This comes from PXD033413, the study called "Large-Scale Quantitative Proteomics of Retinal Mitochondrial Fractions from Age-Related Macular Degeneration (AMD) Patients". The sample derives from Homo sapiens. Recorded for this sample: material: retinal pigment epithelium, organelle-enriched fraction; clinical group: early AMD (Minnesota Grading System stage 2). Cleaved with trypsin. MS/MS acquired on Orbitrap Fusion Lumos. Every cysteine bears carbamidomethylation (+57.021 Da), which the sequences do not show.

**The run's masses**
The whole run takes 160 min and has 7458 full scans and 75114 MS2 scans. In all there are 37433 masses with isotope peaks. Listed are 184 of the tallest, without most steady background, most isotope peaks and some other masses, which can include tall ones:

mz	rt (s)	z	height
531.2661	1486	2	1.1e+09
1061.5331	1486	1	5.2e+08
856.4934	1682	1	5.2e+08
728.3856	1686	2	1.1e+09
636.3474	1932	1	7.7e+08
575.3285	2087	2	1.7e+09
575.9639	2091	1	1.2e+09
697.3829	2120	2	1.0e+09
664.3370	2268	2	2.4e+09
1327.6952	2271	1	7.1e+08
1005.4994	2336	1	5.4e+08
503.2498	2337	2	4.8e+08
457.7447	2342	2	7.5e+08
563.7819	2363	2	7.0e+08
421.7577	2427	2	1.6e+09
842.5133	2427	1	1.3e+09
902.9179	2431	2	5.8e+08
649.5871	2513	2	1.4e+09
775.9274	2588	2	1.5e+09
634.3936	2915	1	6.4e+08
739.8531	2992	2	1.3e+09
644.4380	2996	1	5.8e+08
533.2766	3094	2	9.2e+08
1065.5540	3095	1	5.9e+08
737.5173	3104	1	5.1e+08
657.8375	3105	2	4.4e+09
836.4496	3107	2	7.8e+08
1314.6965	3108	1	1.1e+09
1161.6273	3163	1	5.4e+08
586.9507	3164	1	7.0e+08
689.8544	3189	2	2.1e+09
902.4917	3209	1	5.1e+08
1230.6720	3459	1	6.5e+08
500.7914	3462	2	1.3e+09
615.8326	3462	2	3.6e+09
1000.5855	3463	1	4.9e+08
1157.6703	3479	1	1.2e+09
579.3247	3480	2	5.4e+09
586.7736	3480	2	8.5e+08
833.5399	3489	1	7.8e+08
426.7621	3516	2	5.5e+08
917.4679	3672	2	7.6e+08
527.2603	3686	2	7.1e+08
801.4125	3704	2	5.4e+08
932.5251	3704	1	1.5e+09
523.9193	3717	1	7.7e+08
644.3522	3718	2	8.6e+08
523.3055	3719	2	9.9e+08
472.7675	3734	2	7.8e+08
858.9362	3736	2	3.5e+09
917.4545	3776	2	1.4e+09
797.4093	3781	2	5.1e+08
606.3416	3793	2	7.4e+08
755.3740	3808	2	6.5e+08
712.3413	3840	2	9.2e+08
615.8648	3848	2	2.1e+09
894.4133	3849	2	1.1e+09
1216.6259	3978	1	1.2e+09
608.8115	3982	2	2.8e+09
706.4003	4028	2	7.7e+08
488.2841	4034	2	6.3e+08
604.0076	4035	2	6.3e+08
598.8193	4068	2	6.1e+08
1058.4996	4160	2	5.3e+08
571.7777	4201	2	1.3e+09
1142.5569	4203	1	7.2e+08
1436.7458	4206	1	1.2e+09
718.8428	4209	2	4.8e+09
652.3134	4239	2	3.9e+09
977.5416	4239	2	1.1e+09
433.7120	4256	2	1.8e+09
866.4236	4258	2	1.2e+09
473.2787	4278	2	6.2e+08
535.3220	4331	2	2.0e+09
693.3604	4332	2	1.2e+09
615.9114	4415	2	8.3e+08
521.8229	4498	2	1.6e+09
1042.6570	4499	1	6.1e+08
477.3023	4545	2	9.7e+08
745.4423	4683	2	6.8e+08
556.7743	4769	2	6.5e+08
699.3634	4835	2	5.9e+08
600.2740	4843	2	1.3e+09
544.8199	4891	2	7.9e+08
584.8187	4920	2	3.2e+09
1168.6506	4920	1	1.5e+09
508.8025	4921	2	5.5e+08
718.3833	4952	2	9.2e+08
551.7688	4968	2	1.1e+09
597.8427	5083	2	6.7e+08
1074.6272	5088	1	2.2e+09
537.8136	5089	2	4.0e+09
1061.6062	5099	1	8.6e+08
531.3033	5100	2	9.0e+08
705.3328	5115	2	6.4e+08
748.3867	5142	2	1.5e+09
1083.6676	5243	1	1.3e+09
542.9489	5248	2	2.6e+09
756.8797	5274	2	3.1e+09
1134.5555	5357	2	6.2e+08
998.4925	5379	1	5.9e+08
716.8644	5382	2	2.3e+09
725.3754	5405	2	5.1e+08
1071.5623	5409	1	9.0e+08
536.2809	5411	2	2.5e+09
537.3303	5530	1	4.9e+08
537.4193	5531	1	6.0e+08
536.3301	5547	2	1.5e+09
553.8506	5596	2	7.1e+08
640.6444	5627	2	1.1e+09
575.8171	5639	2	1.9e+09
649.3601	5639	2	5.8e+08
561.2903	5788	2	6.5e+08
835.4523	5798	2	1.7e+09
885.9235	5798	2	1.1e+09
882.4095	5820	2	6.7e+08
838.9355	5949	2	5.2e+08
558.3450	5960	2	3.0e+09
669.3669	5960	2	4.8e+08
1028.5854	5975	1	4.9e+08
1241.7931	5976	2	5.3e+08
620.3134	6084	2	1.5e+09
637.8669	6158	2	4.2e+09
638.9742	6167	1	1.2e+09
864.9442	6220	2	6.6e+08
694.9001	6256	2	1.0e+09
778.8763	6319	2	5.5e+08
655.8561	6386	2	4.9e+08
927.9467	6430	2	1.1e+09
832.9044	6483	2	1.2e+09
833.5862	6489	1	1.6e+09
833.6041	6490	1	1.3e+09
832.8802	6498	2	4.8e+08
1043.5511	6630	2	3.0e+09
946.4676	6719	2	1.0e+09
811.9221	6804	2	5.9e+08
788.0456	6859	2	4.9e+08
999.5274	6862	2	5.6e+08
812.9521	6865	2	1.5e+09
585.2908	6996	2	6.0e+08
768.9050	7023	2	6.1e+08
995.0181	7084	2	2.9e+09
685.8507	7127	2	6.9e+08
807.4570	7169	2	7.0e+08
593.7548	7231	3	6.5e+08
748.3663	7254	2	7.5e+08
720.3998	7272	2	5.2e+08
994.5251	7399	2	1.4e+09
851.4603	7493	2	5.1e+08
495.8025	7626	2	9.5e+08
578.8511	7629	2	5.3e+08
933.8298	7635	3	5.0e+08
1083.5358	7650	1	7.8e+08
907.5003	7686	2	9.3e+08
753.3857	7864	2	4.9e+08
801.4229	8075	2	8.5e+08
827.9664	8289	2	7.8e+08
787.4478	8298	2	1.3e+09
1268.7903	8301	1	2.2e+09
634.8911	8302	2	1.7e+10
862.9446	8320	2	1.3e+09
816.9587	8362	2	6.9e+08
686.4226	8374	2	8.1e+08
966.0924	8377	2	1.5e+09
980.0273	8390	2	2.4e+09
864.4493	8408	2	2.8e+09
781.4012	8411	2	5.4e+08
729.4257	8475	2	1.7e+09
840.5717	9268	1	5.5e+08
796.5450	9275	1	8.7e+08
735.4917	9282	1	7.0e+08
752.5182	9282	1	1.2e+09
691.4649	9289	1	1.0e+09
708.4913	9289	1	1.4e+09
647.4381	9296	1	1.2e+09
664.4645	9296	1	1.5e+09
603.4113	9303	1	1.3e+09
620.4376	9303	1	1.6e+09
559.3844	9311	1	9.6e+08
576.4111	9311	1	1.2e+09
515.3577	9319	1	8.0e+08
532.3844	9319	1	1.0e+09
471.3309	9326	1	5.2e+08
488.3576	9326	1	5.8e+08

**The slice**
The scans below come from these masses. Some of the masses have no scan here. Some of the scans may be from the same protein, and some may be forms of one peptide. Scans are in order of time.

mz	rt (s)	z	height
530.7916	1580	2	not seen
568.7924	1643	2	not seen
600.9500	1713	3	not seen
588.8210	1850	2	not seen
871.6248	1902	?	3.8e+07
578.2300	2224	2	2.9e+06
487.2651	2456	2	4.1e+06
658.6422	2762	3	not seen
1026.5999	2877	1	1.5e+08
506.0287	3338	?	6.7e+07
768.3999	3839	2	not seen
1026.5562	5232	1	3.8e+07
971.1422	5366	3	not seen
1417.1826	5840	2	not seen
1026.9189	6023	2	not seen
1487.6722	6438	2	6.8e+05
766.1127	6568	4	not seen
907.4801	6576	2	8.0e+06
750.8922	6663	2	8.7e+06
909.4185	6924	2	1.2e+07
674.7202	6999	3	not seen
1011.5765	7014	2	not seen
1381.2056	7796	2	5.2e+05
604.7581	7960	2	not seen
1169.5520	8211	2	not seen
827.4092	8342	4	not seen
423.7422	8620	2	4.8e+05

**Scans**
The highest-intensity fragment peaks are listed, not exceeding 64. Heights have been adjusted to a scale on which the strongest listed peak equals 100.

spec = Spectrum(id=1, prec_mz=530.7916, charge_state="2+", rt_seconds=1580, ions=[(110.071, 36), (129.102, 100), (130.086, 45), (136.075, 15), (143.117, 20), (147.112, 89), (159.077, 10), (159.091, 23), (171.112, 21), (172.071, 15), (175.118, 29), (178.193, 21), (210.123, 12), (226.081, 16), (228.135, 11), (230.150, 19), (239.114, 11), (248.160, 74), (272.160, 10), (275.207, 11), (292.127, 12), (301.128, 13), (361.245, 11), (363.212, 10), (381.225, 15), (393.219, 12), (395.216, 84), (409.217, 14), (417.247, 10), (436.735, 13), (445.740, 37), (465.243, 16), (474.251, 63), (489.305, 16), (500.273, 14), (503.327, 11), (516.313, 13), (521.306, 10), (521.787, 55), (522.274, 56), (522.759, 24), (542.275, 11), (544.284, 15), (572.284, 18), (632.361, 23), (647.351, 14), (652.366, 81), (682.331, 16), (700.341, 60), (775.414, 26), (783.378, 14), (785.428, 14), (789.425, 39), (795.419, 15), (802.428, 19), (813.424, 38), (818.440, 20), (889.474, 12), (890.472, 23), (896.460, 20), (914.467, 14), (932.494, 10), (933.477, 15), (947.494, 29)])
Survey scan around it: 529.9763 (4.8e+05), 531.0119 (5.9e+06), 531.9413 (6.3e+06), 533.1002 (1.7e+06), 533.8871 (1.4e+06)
Peptide candidates:
- LGTHYQITK: very high, 99%
Labelled peaks: {"147.112": "y(1)", "248.160": "y(2)", "361.245": "y(3)", "489.305": "y(4)", "652.366": "y(5)", "789.425": "y(6)", "395.216": "y(6)++", "890.472": "y(7)", "445.740": "y(7)++", "947.494": "y(8)", "474.251": "y(8)++", "171.112": "b(2)", "272.160": "b(3)", "409.217": "b(4)", "572.284": "b(5)", "700.341": "b(6)", "813.424": "b(7)", "914.467": "b(8)", "129.102": "y(1)-H2O", "130.086": "y(1)-NH3", "230.150": "y(2)-H2O", "436.735": "y(7)-H2O++", "465.243": "y(8)-H2O++", "682.331": "b(6)-H2O", "795.419": "b(7)-H2O", "896.460": "b(8)-H2O", "143.117": "a(2)", "381.225": "a(4)", "544.284": "a(5)", "785.428": "a(7)", "521.787": "precursor-H2O++", "522.274": "precursor-NH3++", "159.077": "internal GT", "239.114": "internal TH", "292.127": "internal YQ", "301.128": "internal HY", "542.275": "internal HYQI", "110.071": "imm. H", "136.075": "imm. Y"}

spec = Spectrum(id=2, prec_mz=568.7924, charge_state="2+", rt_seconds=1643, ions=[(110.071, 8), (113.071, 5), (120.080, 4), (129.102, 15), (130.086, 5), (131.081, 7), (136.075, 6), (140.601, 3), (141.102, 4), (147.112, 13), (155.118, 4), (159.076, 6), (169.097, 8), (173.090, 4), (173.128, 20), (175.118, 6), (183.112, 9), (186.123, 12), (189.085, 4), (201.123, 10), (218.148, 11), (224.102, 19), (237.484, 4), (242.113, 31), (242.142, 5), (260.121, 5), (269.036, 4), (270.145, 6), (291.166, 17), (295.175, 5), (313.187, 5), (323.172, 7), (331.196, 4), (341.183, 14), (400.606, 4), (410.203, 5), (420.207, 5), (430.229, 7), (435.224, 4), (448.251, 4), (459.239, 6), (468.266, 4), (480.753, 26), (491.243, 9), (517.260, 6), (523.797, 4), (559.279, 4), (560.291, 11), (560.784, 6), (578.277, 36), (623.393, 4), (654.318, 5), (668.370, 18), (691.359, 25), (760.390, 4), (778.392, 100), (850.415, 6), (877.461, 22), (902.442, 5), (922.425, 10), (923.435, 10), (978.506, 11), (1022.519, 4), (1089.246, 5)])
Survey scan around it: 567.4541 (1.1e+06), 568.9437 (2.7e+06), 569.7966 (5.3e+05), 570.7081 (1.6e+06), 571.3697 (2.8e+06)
Peptide candidates:
- ASTVSLSAESGK: very high, 99%
Labelled peaks: {"147.112": "y(1)", "291.166": "y(3)", "420.207": "y(4)", "491.243": "y(5)", "578.277": "y(6)", "691.359": "y(7)", "778.392": "y(8)", "877.461": "y(9)", "978.506": "y(10)", "159.076": "b(2)", "260.121": "b(3)", "129.102": "y(1)-H2O", "130.086": "y(1)-NH3", "186.123": "y(2)-H2O", "430.229": "y(9)-H2O++", "480.753": "y(10)-H2O++", "242.113": "b(3)-H2O", "341.183": "b(4)-H2O", "131.081": "a(2)", "173.128": "internal TV-CO", "183.112": "internal TV-H2O", "189.085": "internal ST", "201.123": "internal TV"}

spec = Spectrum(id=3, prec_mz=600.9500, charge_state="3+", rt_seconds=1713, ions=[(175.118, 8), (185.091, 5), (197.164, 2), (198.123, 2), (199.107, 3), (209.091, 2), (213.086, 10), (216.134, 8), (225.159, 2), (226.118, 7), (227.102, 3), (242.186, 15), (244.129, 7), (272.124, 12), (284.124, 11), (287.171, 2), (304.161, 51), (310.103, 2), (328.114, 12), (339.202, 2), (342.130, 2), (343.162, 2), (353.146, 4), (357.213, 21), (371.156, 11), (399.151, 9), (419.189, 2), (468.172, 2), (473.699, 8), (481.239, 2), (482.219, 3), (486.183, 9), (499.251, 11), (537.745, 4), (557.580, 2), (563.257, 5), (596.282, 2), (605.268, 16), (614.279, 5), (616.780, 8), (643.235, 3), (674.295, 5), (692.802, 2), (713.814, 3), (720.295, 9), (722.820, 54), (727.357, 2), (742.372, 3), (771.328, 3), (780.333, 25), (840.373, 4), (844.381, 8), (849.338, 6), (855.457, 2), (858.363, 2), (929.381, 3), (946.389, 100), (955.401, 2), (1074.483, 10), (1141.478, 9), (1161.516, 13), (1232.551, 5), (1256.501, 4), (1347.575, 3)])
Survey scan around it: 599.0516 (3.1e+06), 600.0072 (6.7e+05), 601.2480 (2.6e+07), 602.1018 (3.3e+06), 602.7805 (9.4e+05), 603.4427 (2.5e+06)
Peptide candidates:
- IKDPDASKPEDWDER: very high, 99%
Labelled peaks: {"175.118": "y(1)", "304.161": "y(2)", "419.189": "y(3)", "605.268": "y(4)", "720.295": "y(5)", "849.338": "y(6)", "946.389": "y(7)", "473.699": "y(7)++", "1074.483": "y(8)", "537.745": "y(8)++", "1161.516": "y(9)", "1232.551": "y(10)", "616.780": "y(10)++", "1347.575": "y(11)", "674.295": "y(11)++", "722.820": "y(12)++", "482.219": "y(12)+++", "780.333": "y(13)++", "844.381": "y(14)++", "563.257": "y(14)+++", "242.186": "b(2)", "357.213": "b(3)", "727.357": "b(7)", "855.457": "b(8)", "713.814": "y(12)-H2O++", "771.328": "y(13)-H2O++", "225.159": "b(2)-NH3", "339.202": "b(3)-H2O", "185.091": "internal DP-CO", "198.123": "internal SK-H2O", "199.107": "internal PE-CO", "209.091": "internal PE-H2O", "213.086": "internal DP", "216.134": "internal SK", "227.102": "internal PE", "244.129": "internal KD", "284.124": "internal PDA", "287.171": "internal ASK", "328.114": "internal DPD", "342.130": "internal PED", "371.156": "internal PDAS", "399.151": "internal DPDA", "499.251": "internal PDASK", "643.235": "internal PEDWD"}

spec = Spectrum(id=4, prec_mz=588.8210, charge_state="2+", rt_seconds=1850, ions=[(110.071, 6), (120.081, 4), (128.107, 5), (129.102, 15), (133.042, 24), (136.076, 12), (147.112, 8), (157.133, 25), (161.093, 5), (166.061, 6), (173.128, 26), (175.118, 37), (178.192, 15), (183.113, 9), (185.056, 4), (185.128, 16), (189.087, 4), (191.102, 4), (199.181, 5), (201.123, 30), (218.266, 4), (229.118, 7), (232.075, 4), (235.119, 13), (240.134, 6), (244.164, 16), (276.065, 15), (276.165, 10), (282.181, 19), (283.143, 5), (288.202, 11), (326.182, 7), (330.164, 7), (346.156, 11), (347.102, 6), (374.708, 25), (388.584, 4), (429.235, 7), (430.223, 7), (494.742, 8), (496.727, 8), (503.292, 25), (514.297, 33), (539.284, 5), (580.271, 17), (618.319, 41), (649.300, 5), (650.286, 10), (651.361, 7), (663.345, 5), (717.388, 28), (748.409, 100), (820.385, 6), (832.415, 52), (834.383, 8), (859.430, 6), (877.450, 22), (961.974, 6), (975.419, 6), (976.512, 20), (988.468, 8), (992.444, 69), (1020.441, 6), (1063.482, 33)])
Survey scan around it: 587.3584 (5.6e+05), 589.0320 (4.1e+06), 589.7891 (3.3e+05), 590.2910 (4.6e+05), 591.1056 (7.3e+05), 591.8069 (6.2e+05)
Peptide candidates:
- VTVEPHPELR: very high, 99%
Labelled peaks: {"175.118": "y(1)", "288.202": "y(2)", "514.297": "y(4)", "651.361": "y(5)", "326.182": "y(5)++", "748.409": "y(6)", "374.708": "y(6)++", "877.450": "y(7)", "976.512": "y(8)", "539.284": "y(9)++", "201.123": "b(2)", "429.235": "b(4)", "663.345": "b(6)", "430.223": "y(7)-H2O++", "183.113": "b(2)-H2O", "282.181": "b(3)-H2O", "173.128": "a(2)", "330.164": "internal TVE", "110.071": "imm. H"}
Looks chimeric with: LACDVDQVTR (2+, m/z 588.79): b(2) 185.128, y(2) 276.165, y(4) 503.292, y(5) 618.319, y(6) 717.388, y(7) 832.415, y(8) 992.444, y(9) 1063.482

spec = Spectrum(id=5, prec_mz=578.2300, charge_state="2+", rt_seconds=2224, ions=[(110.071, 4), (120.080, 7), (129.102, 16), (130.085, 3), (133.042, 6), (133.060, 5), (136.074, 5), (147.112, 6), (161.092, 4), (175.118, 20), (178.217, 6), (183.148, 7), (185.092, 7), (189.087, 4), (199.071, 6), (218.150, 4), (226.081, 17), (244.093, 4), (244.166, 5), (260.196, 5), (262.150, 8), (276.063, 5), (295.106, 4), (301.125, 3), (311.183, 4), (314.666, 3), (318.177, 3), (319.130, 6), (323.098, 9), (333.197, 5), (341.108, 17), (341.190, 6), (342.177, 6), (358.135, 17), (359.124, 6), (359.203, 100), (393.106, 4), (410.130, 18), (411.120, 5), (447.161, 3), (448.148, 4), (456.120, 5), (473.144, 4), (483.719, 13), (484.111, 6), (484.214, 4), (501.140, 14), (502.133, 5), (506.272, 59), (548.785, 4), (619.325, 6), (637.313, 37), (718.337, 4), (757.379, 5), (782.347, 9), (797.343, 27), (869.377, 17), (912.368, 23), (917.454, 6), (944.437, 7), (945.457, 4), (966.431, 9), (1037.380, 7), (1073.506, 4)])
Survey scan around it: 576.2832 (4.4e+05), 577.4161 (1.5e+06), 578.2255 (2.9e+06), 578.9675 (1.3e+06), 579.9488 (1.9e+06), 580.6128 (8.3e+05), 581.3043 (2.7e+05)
Peptide candidates:
- ENDCMFPSR: very high, 99%
Labelled peaks: {"175.118": "y(1)", "262.150": "y(2)", "359.203": "y(3)", "506.272": "y(4)", "637.313": "y(5)", "797.343": "y(6)", "912.368": "y(7)", "244.093": "b(2)", "341.190": "y(3)-H2O", "342.177": "y(3)-NH3", "226.081": "b(2)-H2O", "341.108": "b(3)-H2O", "501.140": "b(4)-H2O", "185.092": "internal PS", "276.063": "internal DC", "120.080": "imm. F", "133.042": "imm. C(cam)"}

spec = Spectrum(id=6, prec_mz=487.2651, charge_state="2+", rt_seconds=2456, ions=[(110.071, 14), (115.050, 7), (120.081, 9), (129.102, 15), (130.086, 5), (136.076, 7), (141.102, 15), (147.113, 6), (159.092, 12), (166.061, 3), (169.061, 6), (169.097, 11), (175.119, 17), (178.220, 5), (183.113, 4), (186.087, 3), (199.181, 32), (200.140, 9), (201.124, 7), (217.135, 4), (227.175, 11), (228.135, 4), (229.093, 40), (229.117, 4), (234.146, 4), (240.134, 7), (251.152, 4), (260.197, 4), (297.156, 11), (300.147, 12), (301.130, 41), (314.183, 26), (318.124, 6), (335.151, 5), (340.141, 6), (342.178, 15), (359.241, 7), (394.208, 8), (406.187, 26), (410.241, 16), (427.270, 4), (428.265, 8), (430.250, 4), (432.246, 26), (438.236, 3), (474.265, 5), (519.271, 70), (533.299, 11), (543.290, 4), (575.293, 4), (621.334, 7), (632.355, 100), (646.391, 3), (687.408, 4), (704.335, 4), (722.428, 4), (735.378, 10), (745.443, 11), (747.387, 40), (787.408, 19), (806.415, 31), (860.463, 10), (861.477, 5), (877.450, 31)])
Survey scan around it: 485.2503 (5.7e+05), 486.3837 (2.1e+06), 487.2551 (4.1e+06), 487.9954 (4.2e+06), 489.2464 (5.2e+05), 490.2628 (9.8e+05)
Peptide candidates:
- GGNIILACR: very high, 99%
Labelled peaks: {"175.119": "y(1)", "335.151": "y(2)", "406.187": "y(3)", "519.271": "y(4)", "632.355": "y(5)", "745.443": "y(6)", "430.250": "y(7)++", "115.050": "b(2)", "229.093": "b(3)", "342.178": "b(4)", "318.124": "y(2)-NH3", "438.236": "b(5)-NH3", "314.183": "a(4)"}

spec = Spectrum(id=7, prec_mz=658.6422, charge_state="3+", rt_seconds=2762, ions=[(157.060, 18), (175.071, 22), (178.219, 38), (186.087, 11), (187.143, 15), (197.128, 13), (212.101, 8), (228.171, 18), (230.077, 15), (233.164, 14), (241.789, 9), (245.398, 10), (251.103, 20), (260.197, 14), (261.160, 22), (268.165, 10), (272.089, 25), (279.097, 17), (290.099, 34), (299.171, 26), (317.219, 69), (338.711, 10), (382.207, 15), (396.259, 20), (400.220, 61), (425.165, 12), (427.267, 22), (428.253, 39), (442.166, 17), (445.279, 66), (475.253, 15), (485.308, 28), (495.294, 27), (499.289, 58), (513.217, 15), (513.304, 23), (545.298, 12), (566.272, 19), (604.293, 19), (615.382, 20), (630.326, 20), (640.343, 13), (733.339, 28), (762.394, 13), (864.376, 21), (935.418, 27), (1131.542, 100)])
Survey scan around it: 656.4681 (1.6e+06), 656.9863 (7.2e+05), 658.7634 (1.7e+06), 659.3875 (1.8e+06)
Peptide candidates:
- SSDYYVKPVAMEEAQEK: very high, 99%
Labelled peaks: {"475.253": "y(4)", "604.293": "y(5)", "733.339": "y(6)", "864.376": "y(7)", "935.418": "y(8)", "1131.542": "y(10)", "566.272": "y(10)++", "630.326": "y(11)++", "175.071": "b(2)", "290.099": "b(3)", "157.060": "b(2)-H2O", "272.089": "b(3)-H2O", "268.165": "internal PVA", "396.259": "internal KPVA", "442.166": "internal DYY"}

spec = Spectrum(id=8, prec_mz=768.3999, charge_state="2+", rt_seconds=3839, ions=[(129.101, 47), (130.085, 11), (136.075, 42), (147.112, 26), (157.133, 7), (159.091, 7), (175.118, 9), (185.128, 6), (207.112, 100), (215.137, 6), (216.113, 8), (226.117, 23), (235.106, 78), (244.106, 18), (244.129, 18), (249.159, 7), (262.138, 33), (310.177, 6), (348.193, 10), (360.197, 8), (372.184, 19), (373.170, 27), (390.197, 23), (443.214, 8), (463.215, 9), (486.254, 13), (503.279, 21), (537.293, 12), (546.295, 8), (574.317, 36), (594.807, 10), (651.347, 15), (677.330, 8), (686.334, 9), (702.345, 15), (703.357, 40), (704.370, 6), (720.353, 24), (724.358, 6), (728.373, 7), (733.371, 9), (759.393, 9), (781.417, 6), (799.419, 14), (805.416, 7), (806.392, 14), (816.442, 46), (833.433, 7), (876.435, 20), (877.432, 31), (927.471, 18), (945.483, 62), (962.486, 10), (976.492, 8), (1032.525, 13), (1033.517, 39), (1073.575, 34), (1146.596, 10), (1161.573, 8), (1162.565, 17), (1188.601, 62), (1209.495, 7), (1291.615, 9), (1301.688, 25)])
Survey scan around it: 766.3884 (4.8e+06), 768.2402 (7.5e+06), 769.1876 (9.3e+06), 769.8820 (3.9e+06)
Peptide candidates:
- AYIDKEIEALQDK: very high, 99%
Labelled peaks: {"147.112": "y(1)", "262.138": "y(2)", "390.197": "y(3)", "503.279": "y(4)", "574.317": "y(5)", "703.357": "y(6)", "816.442": "y(7)", "945.483": "y(8)", "1073.575": "y(9)", "537.293": "y(9)++", "1188.601": "y(10)", "594.807": "y(10)++", "1301.688": "y(11)", "651.347": "y(11)++", "235.106": "b(2)", "348.193": "b(3)", "463.215": "b(4)", "720.353": "b(6)", "833.433": "b(7)", "962.486": "b(8)", "1033.517": "b(9)", "1146.596": "b(10)", "129.101": "y(1)-H2O", "130.085": "y(1)-NH3", "244.129": "y(2)-H2O", "372.184": "y(3)-H2O", "373.170": "y(3)-NH3", "486.254": "y(4)-NH3", "686.334": "y(6)-NH3", "799.419": "y(7)-NH3", "927.471": "y(8)-H2O", "724.358": "y(12)-NH3++", "702.345": "b(6)-H2O", "207.112": "a(2)", "759.393": "precursor-H2O++", "157.133": "internal AL-CO", "185.128": "internal AL", "443.214": "internal EIEA", "136.075": "imm. Y"}

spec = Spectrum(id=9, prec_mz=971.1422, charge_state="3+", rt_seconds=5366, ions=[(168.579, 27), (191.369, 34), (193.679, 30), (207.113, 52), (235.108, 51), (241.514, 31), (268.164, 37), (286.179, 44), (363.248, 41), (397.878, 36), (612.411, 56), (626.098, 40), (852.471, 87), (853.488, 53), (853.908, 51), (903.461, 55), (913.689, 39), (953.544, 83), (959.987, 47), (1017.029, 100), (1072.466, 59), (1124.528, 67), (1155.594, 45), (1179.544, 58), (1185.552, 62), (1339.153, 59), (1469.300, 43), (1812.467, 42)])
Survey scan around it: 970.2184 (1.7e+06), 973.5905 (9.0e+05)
Peptide candidates:
- YASEDAELLLVGNKLDCETDREITR picked at isotope +1: low, 60%
Labelled peaks: {"1179.544": "y(9)", "853.908": "y(14)++", "959.987": "y(16)++", "235.108": "b(2)", "207.113": "a(2)"}

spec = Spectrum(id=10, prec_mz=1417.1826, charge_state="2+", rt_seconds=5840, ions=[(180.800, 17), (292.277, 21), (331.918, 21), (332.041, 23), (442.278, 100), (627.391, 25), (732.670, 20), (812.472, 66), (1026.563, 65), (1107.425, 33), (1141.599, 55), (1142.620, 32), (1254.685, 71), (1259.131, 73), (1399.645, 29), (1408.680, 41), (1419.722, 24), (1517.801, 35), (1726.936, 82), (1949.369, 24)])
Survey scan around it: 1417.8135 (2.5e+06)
Peptide candidates:
- GSGDPSSSSSSGNPLVYLDVDANGKPLGR: high, 90%
Labelled peaks: {"442.278": "y(4)", "627.391": "y(6)", "812.472": "y(8)", "1026.563": "y(10)", "1141.599": "y(11)", "1254.685": "y(12)", "1726.936": "y(16)", "1259.131": "y(25)++", "1107.425": "b(13)", "1408.680": "precursor-NH3++"}

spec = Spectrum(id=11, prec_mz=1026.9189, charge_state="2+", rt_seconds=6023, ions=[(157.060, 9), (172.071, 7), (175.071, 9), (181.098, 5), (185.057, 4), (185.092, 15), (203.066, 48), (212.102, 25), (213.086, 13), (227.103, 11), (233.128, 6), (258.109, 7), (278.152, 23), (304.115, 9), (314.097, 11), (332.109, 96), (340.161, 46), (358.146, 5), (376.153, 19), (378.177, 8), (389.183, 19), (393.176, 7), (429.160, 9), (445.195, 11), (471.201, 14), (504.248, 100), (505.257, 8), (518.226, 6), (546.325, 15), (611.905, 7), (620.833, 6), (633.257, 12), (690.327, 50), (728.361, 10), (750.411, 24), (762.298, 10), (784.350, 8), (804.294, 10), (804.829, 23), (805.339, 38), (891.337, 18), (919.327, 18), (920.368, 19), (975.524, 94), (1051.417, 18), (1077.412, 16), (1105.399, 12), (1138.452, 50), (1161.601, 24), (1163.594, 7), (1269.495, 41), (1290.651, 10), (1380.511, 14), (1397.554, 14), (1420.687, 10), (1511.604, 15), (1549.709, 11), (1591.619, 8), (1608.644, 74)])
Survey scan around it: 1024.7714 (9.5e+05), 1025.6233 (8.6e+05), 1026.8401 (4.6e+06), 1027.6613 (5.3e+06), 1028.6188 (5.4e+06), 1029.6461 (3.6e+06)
Peptide candidates:
- SDELPNQMSMDDWPEMK: very high, 99%
Labelled peaks: {"278.152": "y(2)", "504.248": "y(4)", "690.327": "y(5)", "920.368": "y(7)", "1051.417": "y(8)", "1138.452": "y(9)", "1269.495": "y(10)", "1397.554": "y(11)", "1511.604": "y(12)", "1608.644": "y(13)", "804.829": "y(13)++", "203.066": "b(2)", "332.109": "b(3)", "445.195": "b(4)", "784.350": "b(7)", "389.183": "y(3)-H2O", "1380.511": "y(11)-NH3", "1591.619": "y(13)-NH3", "185.057": "b(2)-H2O", "314.097": "b(3)-H2O", "175.071": "a(2)", "304.115": "a(3)", "212.102": "internal PN", "227.103": "internal PE", "340.161": "internal PNQ", "471.201": "internal PNQM"}
Looks chimeric with: DPYQEEEWPQGFGQLTK (2+, m/z 1026.47): b(2) 213.086, b(3) 376.153, y(5) 546.325, y(7) 750.411, b(6) 762.298, b(7) 891.337, y(9) 975.524, b(8) 1077.412, y(10) 1161.601, y(11) 1290.651

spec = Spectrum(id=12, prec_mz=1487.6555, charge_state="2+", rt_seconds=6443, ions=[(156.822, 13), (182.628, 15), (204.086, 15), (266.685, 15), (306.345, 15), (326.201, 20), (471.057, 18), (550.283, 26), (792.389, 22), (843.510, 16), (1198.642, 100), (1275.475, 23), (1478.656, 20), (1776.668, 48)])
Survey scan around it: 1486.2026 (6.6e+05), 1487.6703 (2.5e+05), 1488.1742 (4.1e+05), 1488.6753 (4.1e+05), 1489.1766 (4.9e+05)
Peptide candidates:
- KPEDWDEEMDGEWEPPVIQNPE[+14.0157]YK: very low, 35%
Labelled peaks: {"550.283": "y(4)", "792.389": "y(6)", "1198.642": "y(10)", "1275.475": "b(10)", "1776.668": "b(14)", "1478.656": "precursor-H2O++"}

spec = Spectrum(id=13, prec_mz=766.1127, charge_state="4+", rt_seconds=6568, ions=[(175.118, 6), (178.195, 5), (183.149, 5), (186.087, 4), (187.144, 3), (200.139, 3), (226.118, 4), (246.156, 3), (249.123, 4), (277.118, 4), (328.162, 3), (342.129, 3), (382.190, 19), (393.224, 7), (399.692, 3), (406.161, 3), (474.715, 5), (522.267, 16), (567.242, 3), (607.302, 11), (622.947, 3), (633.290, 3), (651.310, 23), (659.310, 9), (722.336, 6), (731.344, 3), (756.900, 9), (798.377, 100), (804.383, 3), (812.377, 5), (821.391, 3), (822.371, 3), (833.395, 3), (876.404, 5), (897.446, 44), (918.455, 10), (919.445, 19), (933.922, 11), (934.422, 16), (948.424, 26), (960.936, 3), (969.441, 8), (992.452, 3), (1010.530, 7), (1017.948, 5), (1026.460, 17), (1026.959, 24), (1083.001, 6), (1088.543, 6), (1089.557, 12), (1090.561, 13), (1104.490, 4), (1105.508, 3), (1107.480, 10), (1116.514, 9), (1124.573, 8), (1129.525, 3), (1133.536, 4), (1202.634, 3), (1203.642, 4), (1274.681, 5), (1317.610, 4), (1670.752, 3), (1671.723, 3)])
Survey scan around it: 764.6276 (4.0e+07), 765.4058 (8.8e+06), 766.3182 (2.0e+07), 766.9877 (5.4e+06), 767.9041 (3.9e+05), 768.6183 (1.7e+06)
Peptide candidates:
- LMHPQPEDPAKESYQDANLVFEEFAR: very high, 99%
Labelled peaks: {"175.118": "y(1)", "246.156": "y(2)", "393.224": "y(3)", "522.267": "y(4)", "651.310": "y(5)", "798.377": "y(6)", "399.692": "y(6)++", "897.446": "y(7)", "1010.530": "y(8)", "1124.573": "y(9)", "382.190": "b(3)", "607.302": "b(5)", "833.395": "b(7)", "948.424": "b(8)", "474.715": "b(8)++", "1116.514": "b(10)", "812.377": "b(14)++", "876.404": "b(15)++", "933.922": "b(16)++", "622.947": "b(16)+++", "969.441": "b(17)++", "1026.460": "b(18)++", "1083.001": "b(19)++", "722.336": "b(19)+++", "804.383": "b(21)+++", "1017.948": "b(18)-NH3++", "186.087": "internal AN", "200.139": "internal AK", "226.118": "internal PQ", "249.123": "internal FE-CO", "277.118": "internal FE", "342.129": "internal PED", "406.161": "internal FEE", "567.242": "internal PQPED", "934.422": "b(16)++ 13C", "1026.959": "b(18)++ 13C"}

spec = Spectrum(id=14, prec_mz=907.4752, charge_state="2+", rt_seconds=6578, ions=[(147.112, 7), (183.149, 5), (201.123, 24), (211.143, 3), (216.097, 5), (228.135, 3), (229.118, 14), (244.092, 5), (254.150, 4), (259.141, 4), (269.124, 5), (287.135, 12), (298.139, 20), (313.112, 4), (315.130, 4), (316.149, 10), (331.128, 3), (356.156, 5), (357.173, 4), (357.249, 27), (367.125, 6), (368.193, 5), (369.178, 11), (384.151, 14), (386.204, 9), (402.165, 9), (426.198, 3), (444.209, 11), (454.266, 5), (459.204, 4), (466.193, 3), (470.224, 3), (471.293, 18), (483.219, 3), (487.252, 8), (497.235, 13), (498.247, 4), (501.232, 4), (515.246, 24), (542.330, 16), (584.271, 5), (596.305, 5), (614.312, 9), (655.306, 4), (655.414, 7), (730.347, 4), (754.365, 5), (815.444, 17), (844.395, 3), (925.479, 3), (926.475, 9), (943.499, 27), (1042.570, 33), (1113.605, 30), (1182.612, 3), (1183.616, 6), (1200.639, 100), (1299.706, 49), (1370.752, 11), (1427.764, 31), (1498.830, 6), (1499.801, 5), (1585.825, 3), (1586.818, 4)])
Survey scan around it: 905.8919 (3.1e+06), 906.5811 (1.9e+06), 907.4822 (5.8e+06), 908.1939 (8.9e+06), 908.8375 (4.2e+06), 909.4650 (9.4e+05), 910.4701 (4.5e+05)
Peptide candidates:
- DLSAGAVSAVQCIANPIK: very high, 99%
Labelled peaks: {"147.112": "y(1)", "357.249": "y(3)", "471.293": "y(4)", "542.330": "y(5)", "655.414": "y(6)", "815.444": "y(7)", "943.499": "y(8)", "1042.570": "y(9)", "1113.605": "y(10)", "1200.639": "y(11)", "1299.706": "y(12)", "1370.752": "y(13)", "1427.764": "y(14)", "1585.825": "y(16)", "229.118": "b(2)", "316.149": "b(3)", "444.209": "b(5)", "515.246": "b(6)", "614.312": "b(7)", "454.266": "y(4)-NH3", "926.475": "y(8)-NH3", "1183.616": "y(11)-NH3", "298.139": "b(3)-H2O", "369.178": "b(4)-H2O", "426.198": "b(5)-H2O", "497.235": "b(6)-H2O", "596.305": "b(7)-H2O", "754.365": "b(9)-H2O", "201.123": "a(2)", "487.252": "a(6)", "183.149": "internal PI-CO", "211.143": "internal PI", "216.097": "internal SAG", "228.135": "internal VQ", "287.135": "internal SAGA", "386.204": "internal SAVQ", "459.204": "internal AVQC", "1586.818": "y(16) 13C"}

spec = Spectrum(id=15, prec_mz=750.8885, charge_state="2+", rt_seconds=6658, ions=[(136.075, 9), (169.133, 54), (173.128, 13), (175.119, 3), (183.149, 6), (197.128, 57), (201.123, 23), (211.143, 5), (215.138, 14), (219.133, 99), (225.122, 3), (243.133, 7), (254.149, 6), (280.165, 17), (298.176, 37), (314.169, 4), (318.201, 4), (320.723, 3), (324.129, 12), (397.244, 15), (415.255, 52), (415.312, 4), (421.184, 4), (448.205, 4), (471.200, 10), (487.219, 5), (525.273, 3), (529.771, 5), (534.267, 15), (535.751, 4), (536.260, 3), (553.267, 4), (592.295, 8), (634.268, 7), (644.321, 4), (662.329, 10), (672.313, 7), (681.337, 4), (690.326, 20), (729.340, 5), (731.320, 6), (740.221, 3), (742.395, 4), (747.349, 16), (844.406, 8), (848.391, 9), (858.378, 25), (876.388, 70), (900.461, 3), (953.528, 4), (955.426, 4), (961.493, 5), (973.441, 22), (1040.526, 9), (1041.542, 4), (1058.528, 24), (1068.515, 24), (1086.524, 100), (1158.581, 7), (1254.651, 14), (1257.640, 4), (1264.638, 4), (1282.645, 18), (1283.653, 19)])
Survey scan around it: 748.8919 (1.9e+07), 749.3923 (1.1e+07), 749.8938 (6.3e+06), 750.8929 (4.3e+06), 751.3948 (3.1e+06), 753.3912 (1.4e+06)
Peptide candidates:
- EIYFHGEPIPVTV: very high, 99%
Labelled peaks: {"219.133": "y(2)", "318.201": "y(3)", "415.255": "y(4)", "243.133": "b(2)", "553.267": "b(4)", "690.326": "b(5)", "747.349": "b(6)", "876.388": "b(7)", "973.441": "b(8)", "487.219": "b(8)++", "1086.524": "b(9)", "592.295": "b(10)++", "1282.645": "b(11)", "201.123": "y(2)-H2O", "397.244": "y(4)-H2O", "225.122": "b(2)-H2O", "672.313": "b(5)-H2O", "729.340": "b(6)-H2O", "858.378": "b(7)-H2O", "955.426": "b(8)-H2O", "1068.515": "b(9)-H2O", "1264.638": "b(11)-H2O", "215.138": "a(2)", "525.273": "a(4)", "662.329": "a(5)", "848.391": "a(7)", "1058.528": "a(9)", "1254.651": "a(11)", "169.133": "internal PV-CO", "183.149": "internal PI-CO", "197.128": "internal PV", "211.143": "internal PI", "280.165": "internal PVT-H2O", "298.176": "internal PVT", "324.129": "internal HGE", "421.184": "internal HGEP", "471.200": "internal FHGE", "136.075": "imm. Y", "1283.653": "b(11) 13C"}

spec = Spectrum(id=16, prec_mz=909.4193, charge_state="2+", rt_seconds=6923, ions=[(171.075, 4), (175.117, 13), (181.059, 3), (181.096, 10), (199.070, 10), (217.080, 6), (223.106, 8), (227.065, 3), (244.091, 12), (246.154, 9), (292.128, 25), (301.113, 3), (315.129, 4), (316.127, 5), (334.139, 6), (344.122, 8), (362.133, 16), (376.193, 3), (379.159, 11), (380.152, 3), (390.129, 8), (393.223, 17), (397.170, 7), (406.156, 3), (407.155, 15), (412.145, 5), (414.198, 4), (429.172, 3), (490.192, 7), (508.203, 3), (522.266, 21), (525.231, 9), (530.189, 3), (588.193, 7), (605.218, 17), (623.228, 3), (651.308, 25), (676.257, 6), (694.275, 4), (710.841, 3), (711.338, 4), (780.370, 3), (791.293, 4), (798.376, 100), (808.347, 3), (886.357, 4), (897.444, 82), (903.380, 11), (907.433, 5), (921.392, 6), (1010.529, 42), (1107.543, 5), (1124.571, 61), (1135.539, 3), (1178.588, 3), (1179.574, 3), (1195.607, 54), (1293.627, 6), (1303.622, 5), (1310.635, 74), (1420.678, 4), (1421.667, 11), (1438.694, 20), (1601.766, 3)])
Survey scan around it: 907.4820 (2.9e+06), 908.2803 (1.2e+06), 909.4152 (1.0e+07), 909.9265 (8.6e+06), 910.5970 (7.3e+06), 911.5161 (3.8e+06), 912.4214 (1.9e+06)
Relative to scan 13, the neutral mass is about 1243.60 Da lighter. The peaks in common include scan 13's y(2), y(3), y(4), y(5), y(6), y(7), y(8) and y(9).
Peptide candidates:
- ESYQDANLVFEEFAR: very high, 99%
Labelled peaks: {"175.117": "y(1)", "246.154": "y(2)", "393.223": "y(3)", "522.266": "y(4)", "651.308": "y(5)", "798.376": "y(6)", "897.444": "y(7)", "1010.529": "y(8)", "1124.571": "y(9)", "1195.607": "y(10)", "1310.635": "y(11)", "1438.694": "y(12)", "1601.766": "y(13)", "217.080": "b(2)", "508.203": "b(4)", "623.228": "b(5)", "921.392": "b(8)", "376.193": "y(3)-NH3", "780.370": "y(6)-H2O", "1107.543": "y(9)-NH3", "1178.588": "y(10)-NH3", "1420.678": "y(12)-H2O", "1421.667": "y(12)-NH3", "710.841": "y(12)-H2O++", "711.338": "y(12)-NH3++", "199.070": "b(2)-H2O", "362.133": "b(3)-H2O", "490.192": "b(4)-H2O", "605.218": "b(5)-H2O", "676.257": "b(6)-H2O", "903.380": "b(8)-H2O", "244.091": "internal QD", "292.128": "internal YQ", "301.113": "internal DAN", "315.129": "internal QDA", "379.159": "internal SYQ", "407.155": "internal YQD", "414.198": "internal DANL", "429.172": "internal QDAN"}

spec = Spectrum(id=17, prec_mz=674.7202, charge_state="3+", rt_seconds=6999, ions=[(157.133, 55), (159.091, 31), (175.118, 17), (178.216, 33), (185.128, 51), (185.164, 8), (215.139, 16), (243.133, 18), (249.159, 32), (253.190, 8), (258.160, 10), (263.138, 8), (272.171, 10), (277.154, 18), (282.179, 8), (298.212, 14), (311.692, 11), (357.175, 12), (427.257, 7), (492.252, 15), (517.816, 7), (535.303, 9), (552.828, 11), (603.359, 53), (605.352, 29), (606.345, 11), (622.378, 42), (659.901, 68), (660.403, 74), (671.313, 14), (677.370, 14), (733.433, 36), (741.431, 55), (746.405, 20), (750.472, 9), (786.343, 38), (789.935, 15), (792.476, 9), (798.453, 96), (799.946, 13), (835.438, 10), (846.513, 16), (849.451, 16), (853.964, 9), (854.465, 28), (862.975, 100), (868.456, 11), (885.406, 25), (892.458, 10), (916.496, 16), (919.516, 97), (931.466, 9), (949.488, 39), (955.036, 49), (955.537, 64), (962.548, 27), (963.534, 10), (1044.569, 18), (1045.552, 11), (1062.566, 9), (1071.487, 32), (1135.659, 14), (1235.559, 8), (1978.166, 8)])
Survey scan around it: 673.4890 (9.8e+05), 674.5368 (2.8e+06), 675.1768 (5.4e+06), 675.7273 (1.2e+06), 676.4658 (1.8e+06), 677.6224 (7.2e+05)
Peptide candidates:
- LALENYITALQAVPPRPR: very high, 99%
Labelled peaks: {"175.118": "y(1)", "272.171": "y(2)", "622.378": "y(5)", "311.692": "y(5)++", "792.476": "y(7)", "552.828": "y(10)++", "603.359": "y(11)++", "659.901": "y(12)++", "741.431": "y(13)++", "798.453": "y(14)++", "862.975": "y(15)++", "919.516": "y(16)++", "955.036": "y(17)++", "185.128": "b(2)", "298.212": "b(3)", "427.257": "b(4)", "605.352": "y(5)-NH3", "789.935": "y(14)-NH3++", "853.964": "y(15)-H2O++", "854.465": "y(15)-NH3++", "157.133": "a(2)", "215.139": "internal IT", "243.133": "internal LE", "249.159": "internal YI-CO", "277.154": "internal YI", "357.175": "internal LEN", "660.403": "y(12)++ 13C", "955.537": "y(17)++ 13C"}

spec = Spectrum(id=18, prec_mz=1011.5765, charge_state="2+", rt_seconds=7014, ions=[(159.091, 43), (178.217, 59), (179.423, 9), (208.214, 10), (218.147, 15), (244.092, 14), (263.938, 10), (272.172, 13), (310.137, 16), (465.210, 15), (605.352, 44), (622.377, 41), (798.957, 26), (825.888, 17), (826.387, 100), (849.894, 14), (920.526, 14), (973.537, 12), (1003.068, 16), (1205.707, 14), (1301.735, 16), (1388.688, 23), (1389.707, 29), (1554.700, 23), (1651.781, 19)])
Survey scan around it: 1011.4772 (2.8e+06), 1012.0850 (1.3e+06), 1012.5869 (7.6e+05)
Peptide candidates:
- LALENYITALQAVPPRPR: high, 90%
Labelled peaks: {"272.172": "y(2)", "622.377": "y(5)", "1205.707": "y(11)", "605.352": "y(5)-NH3", "1003.068": "precursor-NH3++"}

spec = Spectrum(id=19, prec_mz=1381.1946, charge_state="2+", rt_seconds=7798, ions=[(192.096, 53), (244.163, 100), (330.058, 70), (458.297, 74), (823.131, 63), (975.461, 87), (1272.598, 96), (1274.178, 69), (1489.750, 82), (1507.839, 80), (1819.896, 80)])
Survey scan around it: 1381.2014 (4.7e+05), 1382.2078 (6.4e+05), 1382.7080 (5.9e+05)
Peptide candidates:
- SQQGWLEIDKSPEGQFTQLMTLPK: low, 60%
Labelled peaks: {"244.163": "y(2)", "458.297": "y(4)", "1489.750": "y(13)", "1819.896": "y(16)", "1272.598": "b(11)"}

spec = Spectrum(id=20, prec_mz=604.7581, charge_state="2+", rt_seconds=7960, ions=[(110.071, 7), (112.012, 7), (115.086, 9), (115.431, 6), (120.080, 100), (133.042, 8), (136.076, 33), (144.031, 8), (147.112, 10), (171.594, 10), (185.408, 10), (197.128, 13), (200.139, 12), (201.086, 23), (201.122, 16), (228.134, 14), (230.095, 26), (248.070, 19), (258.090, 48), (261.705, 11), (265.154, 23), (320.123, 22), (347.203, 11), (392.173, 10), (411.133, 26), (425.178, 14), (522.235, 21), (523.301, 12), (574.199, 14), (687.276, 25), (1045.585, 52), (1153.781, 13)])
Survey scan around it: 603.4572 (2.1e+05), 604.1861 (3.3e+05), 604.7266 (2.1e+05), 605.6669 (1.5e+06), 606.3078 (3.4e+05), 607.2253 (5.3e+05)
Peptide candidates:
- SCYYLPCFV: very high, 99%
Labelled peaks: {"265.154": "y(2)", "425.178": "y(3)", "522.235": "y(4)", "248.070": "b(2)", "411.133": "b(3)", "574.199": "b(4)", "687.276": "b(5)", "230.095": "internal PC-CO", "258.090": "internal PC", "120.080": "imm. F", "133.042": "imm. C(cam)", "136.076": "imm. Y"}

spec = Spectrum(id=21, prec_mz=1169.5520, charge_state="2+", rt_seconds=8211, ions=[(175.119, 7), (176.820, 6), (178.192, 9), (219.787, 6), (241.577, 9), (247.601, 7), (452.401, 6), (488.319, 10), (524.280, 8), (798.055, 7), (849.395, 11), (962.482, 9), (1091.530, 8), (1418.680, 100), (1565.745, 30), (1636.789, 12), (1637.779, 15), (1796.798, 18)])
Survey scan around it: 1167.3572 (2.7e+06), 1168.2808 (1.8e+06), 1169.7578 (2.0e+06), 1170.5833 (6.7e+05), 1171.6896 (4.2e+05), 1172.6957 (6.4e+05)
Peptide candidates:
- GTQAALCAFPMVELGASMEQAR: high, 90%
Labelled peaks: {"175.119": "y(1)", "849.395": "y(8)", "962.482": "y(9)", "1091.530": "y(10)", "1418.680": "y(13)", "1565.745": "y(14)", "1636.789": "y(15)", "1796.798": "y(16)", "524.280": "b(6)-H2O", "1637.779": "y(15) 13C"}

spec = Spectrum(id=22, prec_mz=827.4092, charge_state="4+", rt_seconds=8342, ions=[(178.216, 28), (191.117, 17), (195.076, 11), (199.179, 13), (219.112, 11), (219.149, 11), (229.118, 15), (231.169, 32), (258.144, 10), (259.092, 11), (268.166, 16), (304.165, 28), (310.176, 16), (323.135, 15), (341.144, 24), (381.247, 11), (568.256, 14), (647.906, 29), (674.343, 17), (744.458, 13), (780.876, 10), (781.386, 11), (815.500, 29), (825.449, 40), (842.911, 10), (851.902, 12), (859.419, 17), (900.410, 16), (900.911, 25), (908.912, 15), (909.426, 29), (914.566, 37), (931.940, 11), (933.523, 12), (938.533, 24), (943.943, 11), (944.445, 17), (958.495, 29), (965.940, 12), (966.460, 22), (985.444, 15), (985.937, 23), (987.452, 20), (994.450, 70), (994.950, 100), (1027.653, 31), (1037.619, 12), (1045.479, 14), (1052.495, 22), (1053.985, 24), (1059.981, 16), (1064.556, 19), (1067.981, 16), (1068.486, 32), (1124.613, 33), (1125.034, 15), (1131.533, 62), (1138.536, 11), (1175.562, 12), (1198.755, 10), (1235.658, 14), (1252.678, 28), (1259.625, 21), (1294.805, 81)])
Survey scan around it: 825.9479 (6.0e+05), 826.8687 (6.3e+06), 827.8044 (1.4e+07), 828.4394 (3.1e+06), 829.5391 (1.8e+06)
Peptide candidates:
- AFVEQVANVVLYSSDYYVKPVAMEEAQEK: high, 90%
Labelled peaks: {"1131.533": "y(10)", "1259.625": "y(11)", "842.911": "y(14)++", "900.410": "y(15)++", "943.943": "y(16)++", "987.452": "y(17)++", "219.112": "b(2)", "674.343": "b(6)", "859.419": "b(8)", "958.495": "b(9)", "258.144": "y(2)-H2O", "1059.981": "y(18)-H2O++", "191.117": "a(2)", "900.911": "y(15)++ 13C", "944.445": "y(16)++ 13C"}

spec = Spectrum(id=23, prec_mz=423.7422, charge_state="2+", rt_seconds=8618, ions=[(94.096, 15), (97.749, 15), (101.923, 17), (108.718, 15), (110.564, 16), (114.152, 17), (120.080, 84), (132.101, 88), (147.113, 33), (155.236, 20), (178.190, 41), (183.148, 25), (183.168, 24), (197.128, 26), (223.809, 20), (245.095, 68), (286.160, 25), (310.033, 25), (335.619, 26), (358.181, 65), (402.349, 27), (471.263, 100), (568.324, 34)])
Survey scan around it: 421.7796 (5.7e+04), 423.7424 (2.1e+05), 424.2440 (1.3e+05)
Peptide candidates:
- M[+15.9949]PIIPFL: high, 90%
- MP[+15.9949]IIPFL: very low, 5%
Labelled peaks (best match): {"132.101": "y(1)", "245.095": "b(2)", "358.181": "b(3)", "471.263": "b(4)", "568.324": "b(5)", "120.080": "imm. F"}

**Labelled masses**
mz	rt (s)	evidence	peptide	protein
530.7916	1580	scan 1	LGTHYQITK	POGLUT1
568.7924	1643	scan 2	ASTVSLSAESGK	NDUFV3 (or a close relative)
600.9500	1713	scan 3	IKDPDASKPEDWDER	CALR
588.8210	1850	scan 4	VTVEPHPELR	IBA57
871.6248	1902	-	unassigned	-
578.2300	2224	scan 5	ENDCMFPSR	POGLUT1
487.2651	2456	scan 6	GGNIILACR	RDH13
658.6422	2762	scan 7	SSDYYVKPVAMEEAQEK	SAG
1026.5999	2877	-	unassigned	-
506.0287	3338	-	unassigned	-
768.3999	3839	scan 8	AYIDKEIEALQDK	SULF1
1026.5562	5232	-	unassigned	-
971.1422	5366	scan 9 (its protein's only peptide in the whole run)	YASEDAELLLVGNKLDCETDREITR picked at isotope +1 (uncertain)	RAB12, if the peptide is right (rests on one peptide)
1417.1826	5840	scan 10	GSGDPSSSSSSGNPLVYLDVDANGKPLGR	PPIF
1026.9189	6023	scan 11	SDELPNQMSMDDWPEMK	AMACR
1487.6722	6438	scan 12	KPEDWDEEMDGEWEPPVIQNPE[+14.0157]YK (only a guess)	CALR, if the peptide is right
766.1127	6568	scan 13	LMHPQPEDPAKESYQDANLVFEEFAR	SAG
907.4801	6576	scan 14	DLSAGAVSAVQCIANPIK	ASRGL1
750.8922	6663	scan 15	EIYFHGEPIPVTV	SAG
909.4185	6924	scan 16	ESYQDANLVFEEFAR	SAG
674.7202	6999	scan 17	LALENYITALQAVPPRPR	APP
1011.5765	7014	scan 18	LALENYITALQAVPPRPR	APP
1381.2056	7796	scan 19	SQQGWLEIDKSPEGQFTQLMTLPK (uncertain)	TAMM41, if the peptide is right
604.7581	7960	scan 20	SCYYLPCFV	TIMP3
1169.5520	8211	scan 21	GTQAALCAFPMVELGASMEQAR	PLXNB3
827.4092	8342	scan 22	AFVEQVANVVLYSSDYYVKPVAMEEAQEK	SAG
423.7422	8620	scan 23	M[+15.9949]PIIPFL (site uncertain)	TECR

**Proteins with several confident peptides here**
- Scans 1 and 5: 2 peptides of Protein O-glucosyltransferase 1 (POGLUT1, Q8NBL1). These scans cover residues 85-93 and 99-107 of its 392 residues.
- Scans 7, 13, 15, 16 and 22: 5 peptides of S-arrestin (SAG, P10523). These scans cover residues 216-228, 243-271 and 359-384 of its 405 residues.